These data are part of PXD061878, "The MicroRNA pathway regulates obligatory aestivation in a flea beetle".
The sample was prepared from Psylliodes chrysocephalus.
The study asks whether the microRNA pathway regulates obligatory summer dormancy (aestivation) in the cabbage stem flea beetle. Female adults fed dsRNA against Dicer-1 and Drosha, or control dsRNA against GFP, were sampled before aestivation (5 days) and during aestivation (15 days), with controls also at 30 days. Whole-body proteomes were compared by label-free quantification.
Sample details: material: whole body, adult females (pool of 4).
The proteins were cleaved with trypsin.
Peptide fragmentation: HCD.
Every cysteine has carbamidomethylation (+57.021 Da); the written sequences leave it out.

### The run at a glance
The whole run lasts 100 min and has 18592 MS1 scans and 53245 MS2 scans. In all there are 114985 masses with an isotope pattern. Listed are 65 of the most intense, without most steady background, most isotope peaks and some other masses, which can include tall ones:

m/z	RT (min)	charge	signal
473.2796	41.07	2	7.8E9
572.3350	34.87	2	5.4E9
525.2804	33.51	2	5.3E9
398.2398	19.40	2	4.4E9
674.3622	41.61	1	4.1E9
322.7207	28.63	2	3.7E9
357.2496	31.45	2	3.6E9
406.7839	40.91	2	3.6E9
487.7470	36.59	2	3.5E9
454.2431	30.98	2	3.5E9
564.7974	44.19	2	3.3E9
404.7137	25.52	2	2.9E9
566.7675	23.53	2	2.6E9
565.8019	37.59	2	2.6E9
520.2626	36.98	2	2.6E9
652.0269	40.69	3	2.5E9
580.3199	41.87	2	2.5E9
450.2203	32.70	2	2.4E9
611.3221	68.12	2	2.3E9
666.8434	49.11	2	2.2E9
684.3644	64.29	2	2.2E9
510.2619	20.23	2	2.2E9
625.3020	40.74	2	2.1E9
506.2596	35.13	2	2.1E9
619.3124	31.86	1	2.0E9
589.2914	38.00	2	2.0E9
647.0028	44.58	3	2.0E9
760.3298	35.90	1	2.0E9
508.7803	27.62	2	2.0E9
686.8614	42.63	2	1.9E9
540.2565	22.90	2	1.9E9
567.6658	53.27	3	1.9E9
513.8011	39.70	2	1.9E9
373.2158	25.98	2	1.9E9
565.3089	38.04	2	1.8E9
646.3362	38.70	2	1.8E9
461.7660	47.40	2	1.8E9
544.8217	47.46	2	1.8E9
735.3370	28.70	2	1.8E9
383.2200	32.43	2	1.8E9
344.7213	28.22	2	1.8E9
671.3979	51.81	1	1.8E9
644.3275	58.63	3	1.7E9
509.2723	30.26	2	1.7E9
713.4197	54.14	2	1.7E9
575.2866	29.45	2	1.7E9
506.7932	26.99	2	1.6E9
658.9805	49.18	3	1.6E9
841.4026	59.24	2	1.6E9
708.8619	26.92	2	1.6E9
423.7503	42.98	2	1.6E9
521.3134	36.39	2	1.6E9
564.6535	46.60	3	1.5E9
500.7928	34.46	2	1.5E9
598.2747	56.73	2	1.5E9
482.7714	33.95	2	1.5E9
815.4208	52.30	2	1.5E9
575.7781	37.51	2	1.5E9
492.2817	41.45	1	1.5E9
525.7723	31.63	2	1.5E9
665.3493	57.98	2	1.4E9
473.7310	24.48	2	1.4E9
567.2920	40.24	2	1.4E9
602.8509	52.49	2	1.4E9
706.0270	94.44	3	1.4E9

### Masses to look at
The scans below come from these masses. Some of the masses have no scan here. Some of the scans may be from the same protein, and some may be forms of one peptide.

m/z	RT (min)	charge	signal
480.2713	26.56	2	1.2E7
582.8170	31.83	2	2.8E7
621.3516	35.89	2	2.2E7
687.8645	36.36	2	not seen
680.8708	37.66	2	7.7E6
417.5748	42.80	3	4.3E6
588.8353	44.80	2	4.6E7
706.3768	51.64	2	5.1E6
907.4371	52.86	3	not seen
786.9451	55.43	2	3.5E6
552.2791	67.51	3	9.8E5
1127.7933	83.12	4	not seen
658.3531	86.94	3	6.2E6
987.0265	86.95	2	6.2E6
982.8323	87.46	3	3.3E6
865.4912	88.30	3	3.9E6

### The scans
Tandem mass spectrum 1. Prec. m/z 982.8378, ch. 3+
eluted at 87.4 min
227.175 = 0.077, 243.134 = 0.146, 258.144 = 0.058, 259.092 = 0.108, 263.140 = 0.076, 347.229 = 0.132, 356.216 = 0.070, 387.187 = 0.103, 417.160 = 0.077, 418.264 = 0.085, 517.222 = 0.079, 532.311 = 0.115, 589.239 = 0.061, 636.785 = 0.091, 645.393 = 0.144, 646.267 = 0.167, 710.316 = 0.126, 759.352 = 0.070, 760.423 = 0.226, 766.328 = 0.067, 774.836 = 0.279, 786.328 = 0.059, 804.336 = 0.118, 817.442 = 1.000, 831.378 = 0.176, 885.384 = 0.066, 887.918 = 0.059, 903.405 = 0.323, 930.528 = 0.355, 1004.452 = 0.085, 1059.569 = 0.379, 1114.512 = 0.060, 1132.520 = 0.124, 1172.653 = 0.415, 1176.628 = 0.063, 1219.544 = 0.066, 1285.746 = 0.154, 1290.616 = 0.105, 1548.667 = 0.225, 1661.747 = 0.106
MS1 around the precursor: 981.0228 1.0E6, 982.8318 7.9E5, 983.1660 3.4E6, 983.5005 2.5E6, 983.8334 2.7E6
Candidate peptides:
#1 SGIESDSQVTQSAEELIIELGDLNATVK | 90%
Source protein: KASH domain-containing protein (PSYICH_LOCUS12718, A0A9P0D983)
What each peak is:
| m/z | ion |
|---|---|
| 347.23 | y3 |
| 418.26 | y4 |
| 532.31 | y5 |
| 645.39 | y6 |
| 760.42 | y7 |
| 817.44 | y8 |
| 930.53 | y9 |
| 1059.57 | y10 |
| 1172.65 | y11 |
| 1285.75 | y12 |
| 258.14 | b3 |
| 387.19 | b4 |
| 589.24 | b6 |
| 804.34 | b8 |
| 903.41 | b9 |
| 1004.45 | b10 |
| 1132.52 | b11 |
| 1219.54 | b12 |
| 1548.67 | b15 |
| 1661.75 | b16 |
| 786.33 | b8-18 |
| 885.38 | b9-18 |
| 1114.51 | b11-18 |
| 227.18 | internal-LI |
| 243.13 | internal-IE |
| 259.09 | internal-EE |
| 356.22 | internal-ELI |
| 417.16 | internal-SAEE |

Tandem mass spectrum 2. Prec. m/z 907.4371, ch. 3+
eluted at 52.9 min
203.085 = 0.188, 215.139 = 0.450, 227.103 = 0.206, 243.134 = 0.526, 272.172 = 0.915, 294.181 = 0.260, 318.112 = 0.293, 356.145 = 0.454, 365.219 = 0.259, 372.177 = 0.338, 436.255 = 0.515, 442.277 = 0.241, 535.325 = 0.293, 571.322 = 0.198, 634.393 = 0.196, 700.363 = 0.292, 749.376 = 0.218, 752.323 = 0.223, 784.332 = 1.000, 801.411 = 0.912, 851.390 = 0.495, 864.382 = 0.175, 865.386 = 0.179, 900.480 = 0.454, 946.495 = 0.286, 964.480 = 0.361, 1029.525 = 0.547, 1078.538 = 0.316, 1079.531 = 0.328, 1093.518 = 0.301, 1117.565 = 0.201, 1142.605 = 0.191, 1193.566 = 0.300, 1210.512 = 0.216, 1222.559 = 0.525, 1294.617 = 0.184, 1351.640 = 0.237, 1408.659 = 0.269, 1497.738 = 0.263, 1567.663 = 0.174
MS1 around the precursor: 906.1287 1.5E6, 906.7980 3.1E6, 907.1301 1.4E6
Candidate peptides:
#1 EHVQEEVIEEPEEIEVTEEGIPR via the M+1 peak | 99%
Source protein: KASH domain-containing protein (PSYICH_LOCUS12718, A0A9P0D983)
What each peak is:
| m/z | ion |
|---|---|
| 272.17 | y2 |
| 442.28 | y4 |
| 571.32 | y5 |
| 700.36 | y6 |
| 801.41 | y7 |
| 900.48 | y8 |
| 1029.53 | y9 |
| 1142.61 | y10 |
| 1497.74 | y13 |
| 749.38 | y13^2 |
| 752.32 | b6 |
| 851.39 | b7 |
| 964.48 | b8 |
| 1093.52 | b9 |
| 1222.56 | b10 |
| 215.14 | internal-IE-28 |
| 227.10 | internal-EP |
| 243.13 | internal-IE |
| 356.15 | internal-EEP |
| 372.18 | internal-IEE |

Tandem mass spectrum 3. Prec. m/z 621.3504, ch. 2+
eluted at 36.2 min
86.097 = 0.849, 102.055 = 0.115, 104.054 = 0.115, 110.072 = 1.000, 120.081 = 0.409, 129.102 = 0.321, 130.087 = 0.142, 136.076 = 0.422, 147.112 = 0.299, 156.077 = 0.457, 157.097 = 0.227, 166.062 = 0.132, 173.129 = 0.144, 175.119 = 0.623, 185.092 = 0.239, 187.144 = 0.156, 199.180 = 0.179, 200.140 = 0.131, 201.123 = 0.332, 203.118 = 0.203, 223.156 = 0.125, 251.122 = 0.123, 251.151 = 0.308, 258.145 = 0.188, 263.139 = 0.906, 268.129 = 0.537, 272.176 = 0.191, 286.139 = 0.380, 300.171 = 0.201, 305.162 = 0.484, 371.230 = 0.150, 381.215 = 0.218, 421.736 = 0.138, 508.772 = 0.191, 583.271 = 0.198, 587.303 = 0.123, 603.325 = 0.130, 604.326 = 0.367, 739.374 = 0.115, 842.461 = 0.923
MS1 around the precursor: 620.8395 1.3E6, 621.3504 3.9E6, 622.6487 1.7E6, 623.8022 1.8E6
Candidate peptides:
#1 SPTIPEENIIK via the M+1 peak | 50%
Source protein: KASH domain-containing protein (PSYICH_LOCUS12718, A0A9P0D983), if the peptide is right
What each peak is:
| m/z | ion |
|---|---|
| 147.11 | y1 |
| 842.46 | y7 |
| 421.74 | y7^2 |
| 185.09 | b2 |
| 286.14 | b3 |
| 129.10 | y1-18 |
| 130.09 | y1-17 |
| 300.17 | y5-17^2 |
| 268.13 | b3-18 |
| 381.22 | b4-18 |
| 157.10 | a2 |
| 258.15 | a3 |
| 583.27 | internal-PEENI |
| 86.10 | imm L/I |
| 102.06 | imm E |

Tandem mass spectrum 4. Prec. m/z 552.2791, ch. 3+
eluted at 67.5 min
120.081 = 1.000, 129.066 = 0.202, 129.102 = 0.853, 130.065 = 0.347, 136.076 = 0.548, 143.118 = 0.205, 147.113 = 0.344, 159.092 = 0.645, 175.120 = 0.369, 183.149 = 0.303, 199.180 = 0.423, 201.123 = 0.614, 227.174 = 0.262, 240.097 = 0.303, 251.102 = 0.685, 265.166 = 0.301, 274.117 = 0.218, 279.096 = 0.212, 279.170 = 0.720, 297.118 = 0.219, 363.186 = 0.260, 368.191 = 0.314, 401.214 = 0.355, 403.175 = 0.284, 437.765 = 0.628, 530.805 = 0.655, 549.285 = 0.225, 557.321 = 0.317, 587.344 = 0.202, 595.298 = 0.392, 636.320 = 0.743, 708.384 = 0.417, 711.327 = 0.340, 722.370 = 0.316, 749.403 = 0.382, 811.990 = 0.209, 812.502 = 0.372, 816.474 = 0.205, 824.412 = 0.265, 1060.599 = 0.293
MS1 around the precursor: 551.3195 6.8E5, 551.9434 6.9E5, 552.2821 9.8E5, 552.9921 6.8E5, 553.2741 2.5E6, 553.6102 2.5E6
Candidate peptides:
#1 WQNFESLLSSVSEK via the M+1 peak | 90%
Source protein: KASH domain-containing protein (PSYICH_LOCUS12718, A0A9P0D983)
What each peak is:
| m/z | ion |
|---|---|
| 147.11 | y1 |
| 363.19 | y3 |
| 549.29 | y5 |
| 636.32 | y6 |
| 749.40 | y7 |
| 129.10 | y1-18 |
| 120.08 | imm F |
| 159.09 | imm W |

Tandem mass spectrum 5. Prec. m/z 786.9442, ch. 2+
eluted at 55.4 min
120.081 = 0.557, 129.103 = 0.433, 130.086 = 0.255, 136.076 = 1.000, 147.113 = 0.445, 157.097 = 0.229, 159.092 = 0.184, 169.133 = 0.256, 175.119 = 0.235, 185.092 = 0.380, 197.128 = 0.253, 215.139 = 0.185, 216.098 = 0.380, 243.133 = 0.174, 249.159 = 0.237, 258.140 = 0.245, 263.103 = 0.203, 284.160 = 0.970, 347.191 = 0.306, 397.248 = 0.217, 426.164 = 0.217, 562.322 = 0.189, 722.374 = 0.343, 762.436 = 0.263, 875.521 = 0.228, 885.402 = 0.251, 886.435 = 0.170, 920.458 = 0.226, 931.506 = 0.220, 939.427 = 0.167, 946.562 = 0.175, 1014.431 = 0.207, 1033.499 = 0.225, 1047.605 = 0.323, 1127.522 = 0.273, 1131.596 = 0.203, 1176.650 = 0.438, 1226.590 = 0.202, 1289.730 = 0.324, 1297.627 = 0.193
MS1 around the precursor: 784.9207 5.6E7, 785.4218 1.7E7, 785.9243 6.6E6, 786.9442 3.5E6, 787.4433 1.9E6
Candidate peptides:
#1 SPVIETAITVVQSTK | 99%
Source protein: KASH domain-containing protein (PSYICH_LOCUS12718, A0A9P0D983)
What each peak is:
| m/z | ion |
|---|---|
| 147.11 | y1 |
| 562.32 | y5 |
| 762.44 | y7 |
| 875.52 | y8 |
| 946.56 | y9 |
| 1047.61 | y10 |
| 1176.65 | y11 |
| 1289.73 | y12 |
| 185.09 | b2 |
| 284.16 | b3 |
| 397.25 | b4 |
| 129.10 | y1-18 |
| 130.09 | y1-17 |
| 157.10 | a2 |

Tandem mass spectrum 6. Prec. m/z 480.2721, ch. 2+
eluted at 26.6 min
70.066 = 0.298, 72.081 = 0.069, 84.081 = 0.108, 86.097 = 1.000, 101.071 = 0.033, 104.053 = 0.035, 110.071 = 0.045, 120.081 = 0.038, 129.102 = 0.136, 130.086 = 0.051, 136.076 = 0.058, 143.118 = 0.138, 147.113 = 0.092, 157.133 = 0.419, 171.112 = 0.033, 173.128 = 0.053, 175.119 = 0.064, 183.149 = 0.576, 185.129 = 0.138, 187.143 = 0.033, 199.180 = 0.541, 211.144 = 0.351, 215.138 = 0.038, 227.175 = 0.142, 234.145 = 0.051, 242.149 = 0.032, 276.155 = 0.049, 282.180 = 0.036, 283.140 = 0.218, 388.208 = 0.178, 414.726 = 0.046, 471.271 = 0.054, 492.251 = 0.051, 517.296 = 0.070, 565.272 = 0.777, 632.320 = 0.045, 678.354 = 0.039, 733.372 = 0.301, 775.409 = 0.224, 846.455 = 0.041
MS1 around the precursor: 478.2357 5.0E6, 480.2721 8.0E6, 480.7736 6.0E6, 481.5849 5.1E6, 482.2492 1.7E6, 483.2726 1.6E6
Candidate peptides:
#1 LLTDLQEK | 99%
Source protein: KASH domain-containing protein (PSYICH_LOCUS12718, A0A9P0D983)
What each peak is:
| m/z | ion |
|---|---|
| 147.11 | y1 |
| 276.16 | y2 |
| 517.30 | y4 |
| 632.32 | y5 |
| 733.37 | y6 |
| 846.46 | y7 |
| 227.18 | b2 |
| 129.10 | y1-18 |
| 130.09 | y1-17 |
| 414.73 | y7-18^2 |
| 199.18 | a2 |
| 471.27 | p-18^2 |
| 84.08 | imm K-17 |
| 86.10 | imm L/I |
| 101.07 | imm Q |

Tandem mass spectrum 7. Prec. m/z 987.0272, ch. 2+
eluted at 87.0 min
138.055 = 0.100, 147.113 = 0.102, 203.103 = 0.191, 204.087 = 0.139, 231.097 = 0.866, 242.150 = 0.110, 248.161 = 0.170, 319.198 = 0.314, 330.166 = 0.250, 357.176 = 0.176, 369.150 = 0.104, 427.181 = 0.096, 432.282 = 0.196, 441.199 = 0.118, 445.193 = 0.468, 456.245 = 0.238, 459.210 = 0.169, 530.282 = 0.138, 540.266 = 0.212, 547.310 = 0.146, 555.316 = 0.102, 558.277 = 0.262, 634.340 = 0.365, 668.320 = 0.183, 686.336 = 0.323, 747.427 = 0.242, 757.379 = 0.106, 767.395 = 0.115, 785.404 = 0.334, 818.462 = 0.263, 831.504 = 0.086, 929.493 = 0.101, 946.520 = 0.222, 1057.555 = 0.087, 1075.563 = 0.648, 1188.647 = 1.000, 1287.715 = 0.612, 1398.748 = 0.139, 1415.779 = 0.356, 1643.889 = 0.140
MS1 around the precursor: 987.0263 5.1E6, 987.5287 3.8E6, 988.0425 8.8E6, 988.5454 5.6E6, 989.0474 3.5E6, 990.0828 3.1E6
Candidate peptides:
#1 TEVDLQVIEQALSDIATK | 99%
Source protein: KASH domain-containing protein (PSYICH_LOCUS12718, A0A9P0D983)
What each peak is:
| m/z | ion |
|---|---|
| 147.11 | y1 |
| 248.16 | y2 |
| 319.20 | y3 |
| 432.28 | y4 |
| 547.31 | y5 |
| 634.34 | y6 |
| 747.43 | y7 |
| 818.46 | y8 |
| 946.52 | y9 |
| 1075.56 | y10 |
| 1188.65 | y11 |
| 1287.72 | y12 |
| 1415.78 | y13 |
| 1643.89 | y15 |
| 231.10 | b2 |
| 330.17 | b3 |
| 445.19 | b4 |
| 558.28 | b5 |
| 686.34 | b6 |
| 785.40 | b7 |
| 530.28 | y5-17 |
| 929.49 | y9-17 |
| 1057.56 | y10-18 |
| 1398.75 | y13-17 |
| 427.18 | b4-18 |
| 540.27 | b5-18 |
| 668.32 | b6-18 |
| 767.40 | b7-18 |
| 203.10 | a2 |
| 242.15 | internal-LQ |
| 357.18 | internal-DLQ |
| 456.25 | internal-VDLQ |

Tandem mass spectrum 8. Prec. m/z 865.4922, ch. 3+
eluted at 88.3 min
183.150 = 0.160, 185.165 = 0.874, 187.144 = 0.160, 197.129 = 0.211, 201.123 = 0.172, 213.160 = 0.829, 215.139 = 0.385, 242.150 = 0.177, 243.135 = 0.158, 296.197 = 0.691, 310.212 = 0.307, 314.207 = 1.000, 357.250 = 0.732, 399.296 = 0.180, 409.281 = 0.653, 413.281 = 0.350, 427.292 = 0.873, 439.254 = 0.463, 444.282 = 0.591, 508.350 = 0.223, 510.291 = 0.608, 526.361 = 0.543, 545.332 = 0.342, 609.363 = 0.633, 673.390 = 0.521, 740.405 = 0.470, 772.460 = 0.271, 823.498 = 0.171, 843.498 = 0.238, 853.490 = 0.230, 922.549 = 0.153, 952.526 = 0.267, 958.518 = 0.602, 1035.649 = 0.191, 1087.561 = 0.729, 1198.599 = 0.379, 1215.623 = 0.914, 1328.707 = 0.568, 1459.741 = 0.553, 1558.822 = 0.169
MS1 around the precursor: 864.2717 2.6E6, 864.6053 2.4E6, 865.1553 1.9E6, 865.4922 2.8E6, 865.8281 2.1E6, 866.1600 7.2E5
Candidate peptides:
#1 IVTLVPVLEAVMIQEDAVQTSPIK via the M+1 peak | 99%
Source protein: KASH domain-containing protein (PSYICH_LOCUS12718, A0A9P0D983)
What each peak is:
| m/z | ion |
|---|---|
| 357.25 | y3 |
| 444.28 | y4 |
| 545.33 | y5 |
| 673.39 | y6 |
| 772.46 | y7 |
| 843.50 | y8 |
| 958.52 | y9 |
| 1087.56 | y10 |
| 1215.62 | y11 |
| 1328.71 | y12 |
| 1459.74 | y13 |
| 1558.82 | y14 |
| 213.16 | b2 |
| 314.21 | b3 |
| 427.29 | b4 |
| 526.36 | b5 |
| 1035.65 | b10 |
| 1198.60 | y11-17 |
| 296.20 | b3-18 |
| 409.28 | b4-18 |
| 508.35 | b5-18 |
| 185.17 | a2 |
| 399.30 | a4 |
| 187.14 | internal-TL-28 |
| 197.13 | internal-VP |
| 201.12 | internal-VT |
| 215.14 | internal-TL |
| 242.15 | internal-IQ |
| 243.14 | internal-LE |
| 310.21 | internal-LVP |
| 439.25 | internal-PVLE |
| 510.29 | internal-PVLEA |
| 609.36 | internal-PVLEAV |

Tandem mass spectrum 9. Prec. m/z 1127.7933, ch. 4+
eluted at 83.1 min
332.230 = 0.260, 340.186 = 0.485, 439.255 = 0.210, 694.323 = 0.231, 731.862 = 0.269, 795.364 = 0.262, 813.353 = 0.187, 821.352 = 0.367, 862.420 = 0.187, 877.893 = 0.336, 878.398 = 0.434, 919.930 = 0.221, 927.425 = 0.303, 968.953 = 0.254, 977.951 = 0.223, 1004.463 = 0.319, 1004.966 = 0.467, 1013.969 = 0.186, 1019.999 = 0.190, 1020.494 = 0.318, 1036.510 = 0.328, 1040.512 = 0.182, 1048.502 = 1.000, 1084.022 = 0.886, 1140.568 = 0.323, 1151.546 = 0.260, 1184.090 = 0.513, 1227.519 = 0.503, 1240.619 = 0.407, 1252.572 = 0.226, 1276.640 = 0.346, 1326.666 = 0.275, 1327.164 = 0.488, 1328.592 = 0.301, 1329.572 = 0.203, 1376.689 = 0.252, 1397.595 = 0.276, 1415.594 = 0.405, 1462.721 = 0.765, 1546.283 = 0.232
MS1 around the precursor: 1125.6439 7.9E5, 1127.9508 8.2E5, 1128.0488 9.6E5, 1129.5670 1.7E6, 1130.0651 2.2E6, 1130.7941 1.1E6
Candidate peptides:
#1 NDANPATHCFVTSPELVTALSIAGSLDFNPLTDQLTSCDGKK via the M+3 peak | 90%
What each peak is:
| m/z | ion |
|---|---|
| 332.23 | y3 |
| 694.32 | y6 |
| 795.36 | y7 |
| 1036.51 | y9 |
| 1151.55 | y10 |
| 1252.57 | y11 |
| 1462.72 | y13 |
| 731.86 | y13^2 |
| 862.42 | y15^2 |
| 919.93 | y16^2 |
| 1020.00 | y18^2 |
| 1048.50 | y19^2 |
| 1084.02 | y20^2 |
| 1140.57 | y21^2 |
| 1184.09 | y22^2 |
| 1240.62 | y23^2 |
| 1326.67 | y25^2 |
| 821.35 | b8 |
| 1227.52 | b11 |
| 1415.59 | b13 |
| 877.89 | b16^2 |
| 927.43 | b17^2 |
| 977.95 | b18^2 |
| 1397.60 | b13-18 |
| 968.95 | b18-18^2 |
| 1004.46 | b19-18^2 |
| 1004.97 | b19-17^2 |
| 340.19 | internal-PEL |
| 439.26 | internal-PELV |
| 878.40 | b16^2 iso1 |
| 1020.49 | y18^2 iso1 |
| 1327.16 | y25^2 iso1 |

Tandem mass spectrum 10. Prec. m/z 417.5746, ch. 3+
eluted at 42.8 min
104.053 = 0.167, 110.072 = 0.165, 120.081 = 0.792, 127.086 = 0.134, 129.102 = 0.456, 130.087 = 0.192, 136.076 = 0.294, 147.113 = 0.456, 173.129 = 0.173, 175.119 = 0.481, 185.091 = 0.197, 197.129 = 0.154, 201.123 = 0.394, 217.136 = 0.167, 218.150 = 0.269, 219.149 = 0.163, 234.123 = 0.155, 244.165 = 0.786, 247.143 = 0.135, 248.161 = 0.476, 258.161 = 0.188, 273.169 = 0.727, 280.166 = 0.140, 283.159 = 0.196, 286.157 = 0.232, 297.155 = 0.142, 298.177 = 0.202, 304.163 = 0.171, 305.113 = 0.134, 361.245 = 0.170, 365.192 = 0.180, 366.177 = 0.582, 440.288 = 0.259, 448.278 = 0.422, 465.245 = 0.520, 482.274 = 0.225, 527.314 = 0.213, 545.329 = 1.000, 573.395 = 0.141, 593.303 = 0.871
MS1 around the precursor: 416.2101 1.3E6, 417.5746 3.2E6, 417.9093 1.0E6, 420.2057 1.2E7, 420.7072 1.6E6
Candidate peptides:
#1 DIHVQLPSITK | 99%
Source protein: KASH domain-containing protein (PSYICH_LOCUS12718, A0A9P0D983)
What each peak is:
| m/z | ion |
|---|---|
| 147.11 | y1 |
| 248.16 | y2 |
| 361.25 | y3 |
| 448.28 | y4 |
| 545.33 | y5 |
| 273.17 | y5^2 |
| 366.18 | b3 |
| 465.25 | b4 |
| 593.30 | b5 |
| 297.16 | b5^2 |
| 129.10 | y1-18 |
| 130.09 | y1-17 |
| 527.31 | y5-18 |
| 201.12 | a2 |
| 185.09 | internal-PS |
| 280.17 | internal-LPS-18 |
| 298.18 | internal-LPS |
| 365.19 | internal-HVQ |
| 110.07 | imm H |

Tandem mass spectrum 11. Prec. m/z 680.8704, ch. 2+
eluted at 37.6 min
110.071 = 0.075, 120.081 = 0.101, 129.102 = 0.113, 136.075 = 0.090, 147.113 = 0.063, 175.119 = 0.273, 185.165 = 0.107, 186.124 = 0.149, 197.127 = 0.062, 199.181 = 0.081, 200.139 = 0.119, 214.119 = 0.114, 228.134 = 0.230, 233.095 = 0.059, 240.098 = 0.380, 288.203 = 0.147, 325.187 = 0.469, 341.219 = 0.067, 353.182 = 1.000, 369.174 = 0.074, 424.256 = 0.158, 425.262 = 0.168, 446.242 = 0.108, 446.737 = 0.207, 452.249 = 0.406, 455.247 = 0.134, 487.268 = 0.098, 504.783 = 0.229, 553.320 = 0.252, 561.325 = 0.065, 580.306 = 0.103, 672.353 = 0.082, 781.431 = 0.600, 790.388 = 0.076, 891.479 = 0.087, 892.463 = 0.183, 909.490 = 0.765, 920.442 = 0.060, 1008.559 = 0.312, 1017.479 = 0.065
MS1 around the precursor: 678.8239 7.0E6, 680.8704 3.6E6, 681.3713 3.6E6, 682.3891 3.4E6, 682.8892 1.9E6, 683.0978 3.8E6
Candidate peptides:
#1 (pyro)-QQIVQVEQHLR | 99%
Source protein: KASH domain-containing protein (PSYICH_LOCUS12718, A0A9P0D983)
What each peak is:
| m/z | ion |
|---|---|
| 175.12 | y1 |
| 288.20 | y2 |
| 425.26 | y3 |
| 553.32 | y4 |
| 781.43 | y6 |
| 909.49 | y7 |
| 455.25 | y7^2 |
| 1008.56 | y8 |
| 504.78 | y8^2 |
| 561.33 | y9^2 |
| 240.10 | b2 |
| 353.18 | b3 |
| 452.25 | b4 |
| 580.31 | b5 |
| 891.48 | y7-18 |
| 892.46 | y7-17 |
| 446.24 | y7-18^2 |
| 446.74 | y7-17^2 |
| 325.19 | a3 |
| 424.26 | a4 |
| 672.35 | p-17^2 |
| 200.14 | internal-VQ-28 |
| 228.13 | internal-VQ |
| 341.22 | internal-QIV |
| 110.07 | imm H |

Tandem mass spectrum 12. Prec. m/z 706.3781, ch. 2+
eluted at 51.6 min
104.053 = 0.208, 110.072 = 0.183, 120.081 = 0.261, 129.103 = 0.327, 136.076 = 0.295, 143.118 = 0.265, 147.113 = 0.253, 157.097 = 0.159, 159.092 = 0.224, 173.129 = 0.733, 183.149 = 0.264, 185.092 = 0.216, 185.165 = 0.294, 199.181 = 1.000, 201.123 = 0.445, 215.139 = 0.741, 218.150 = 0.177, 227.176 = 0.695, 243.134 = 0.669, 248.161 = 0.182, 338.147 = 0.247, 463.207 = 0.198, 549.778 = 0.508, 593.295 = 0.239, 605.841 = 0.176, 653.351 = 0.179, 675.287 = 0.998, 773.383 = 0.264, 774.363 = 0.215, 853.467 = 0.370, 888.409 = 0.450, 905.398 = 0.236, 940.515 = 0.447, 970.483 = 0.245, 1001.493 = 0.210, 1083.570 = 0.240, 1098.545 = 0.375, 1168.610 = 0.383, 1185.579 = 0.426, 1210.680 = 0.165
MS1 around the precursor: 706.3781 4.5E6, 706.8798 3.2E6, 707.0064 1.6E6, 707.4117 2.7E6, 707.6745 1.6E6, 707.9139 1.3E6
Candidate peptides:
#1 LISPIDSGFTYAK | 99%
Source protein: KASH domain-containing protein (PSYICH_LOCUS12718, A0A9P0D983)
What each peak is:
| m/z | ion |
|---|---|
| 147.11 | y1 |
| 218.15 | y2 |
| 773.38 | y7 |
| 888.41 | y8 |
| 1001.49 | y9 |
| 1098.55 | y10 |
| 549.78 | y10^2 |
| 1185.58 | y11 |
| 593.30 | y11^2 |
| 227.18 | b2 |
| 129.10 | y1-18 |
| 201.12 | y2-17 |
| 199.18 | a2 |
| 120.08 | imm F |
| 136.08 | imm Y |

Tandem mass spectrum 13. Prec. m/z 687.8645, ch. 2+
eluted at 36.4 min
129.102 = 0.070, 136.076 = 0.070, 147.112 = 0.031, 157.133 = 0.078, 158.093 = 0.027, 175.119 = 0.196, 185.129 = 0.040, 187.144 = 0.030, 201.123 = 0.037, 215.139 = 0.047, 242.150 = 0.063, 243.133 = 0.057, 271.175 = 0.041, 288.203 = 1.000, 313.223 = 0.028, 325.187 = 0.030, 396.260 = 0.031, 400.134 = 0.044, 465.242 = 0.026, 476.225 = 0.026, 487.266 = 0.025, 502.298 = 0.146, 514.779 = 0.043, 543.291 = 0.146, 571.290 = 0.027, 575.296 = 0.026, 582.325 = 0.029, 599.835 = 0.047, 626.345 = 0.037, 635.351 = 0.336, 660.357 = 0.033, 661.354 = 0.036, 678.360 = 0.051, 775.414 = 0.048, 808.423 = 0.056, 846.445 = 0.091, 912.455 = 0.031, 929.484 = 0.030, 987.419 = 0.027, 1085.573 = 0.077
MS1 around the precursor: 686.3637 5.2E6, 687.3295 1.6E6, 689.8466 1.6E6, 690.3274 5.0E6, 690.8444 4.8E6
Candidate peptides:
#1 ITQEEIGVLEDK via the M+1 peak | 60%
Source protein: KASH domain-containing protein (PSYICH_LOCUS12718, A0A9P0D983), if the peptide is right
What each peak is:
| m/z | ion |
|---|---|
| 147.11 | y1 |
| 660.36 | y6 |
| 215.14 | b2 |
| 129.10 | y1-18 |
| 571.29 | y10-18^2 |
| 325.19 | b3-18 |
| 187.14 | a2 |
| 678.36 | p-18^2 |
| 661.35 | y6 iso1 |

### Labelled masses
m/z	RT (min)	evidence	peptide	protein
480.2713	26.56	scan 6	LLTDLQEK	KASH domain-containing protein (A0A9P0D983)
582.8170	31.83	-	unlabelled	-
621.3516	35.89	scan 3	SPTIPEENIIK via the M+1 peak (uncertain)	KASH domain-containing protein (A0A9P0D983), if the peptide is right
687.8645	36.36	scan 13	ITQEEIGVLEDK via the M+1 peak (uncertain)	KASH domain-containing protein (A0A9P0D983), if the peptide is right
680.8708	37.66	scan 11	(pyro)-QQIVQVEQHLR	KASH domain-containing protein (A0A9P0D983)
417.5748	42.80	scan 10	DIHVQLPSITK	KASH domain-containing protein (A0A9P0D983)
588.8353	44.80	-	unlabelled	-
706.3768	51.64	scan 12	LISPIDSGFTYAK	KASH domain-containing protein (A0A9P0D983)
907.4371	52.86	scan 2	EHVQEEVIEEPEEIEVTEEGIPR via the M+1 peak	KASH domain-containing protein (A0A9P0D983)
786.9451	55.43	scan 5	SPVIETAITVVQSTK	KASH domain-containing protein (A0A9P0D983)
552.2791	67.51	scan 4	WQNFESLLSSVSEK via the M+1 peak	KASH domain-containing protein (A0A9P0D983)
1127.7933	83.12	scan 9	NDANPATHCFVTSPELVTALSIAGSLDFNPLTDQLTSCDGKK via the M+3 peak	-
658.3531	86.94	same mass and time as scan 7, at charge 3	TEVDLQVIEQALSDIATK	KASH domain-containing protein (A0A9P0D983)
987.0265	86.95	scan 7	TEVDLQVIEQALSDIATK	KASH domain-containing protein (A0A9P0D983)
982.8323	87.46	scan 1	SGIESDSQVTQSAEELIIELGDLNATVK	KASH domain-containing protein (A0A9P0D983)
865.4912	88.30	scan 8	IVTLVPVLEAVMIQEDAVQTSPIK via the M+1 peak	KASH domain-containing protein (A0A9P0D983)

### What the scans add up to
- Scans 1, 2, 4, 5, 6, 7, 8, 10, 11 and 12: 10 peptides of KASH domain-containing protein (PSYICH_LOCUS12718, A0A9P0D983). These scans cover residues 5981-5994, 6068-6075, 6079-6096, 6466-6493, 6518-6528, 11213-11225, 13267-13289, 13890-13904, 13975-13985 and 14259-14282 of its 17371 residues. Scans 3 and 13 may belong here too.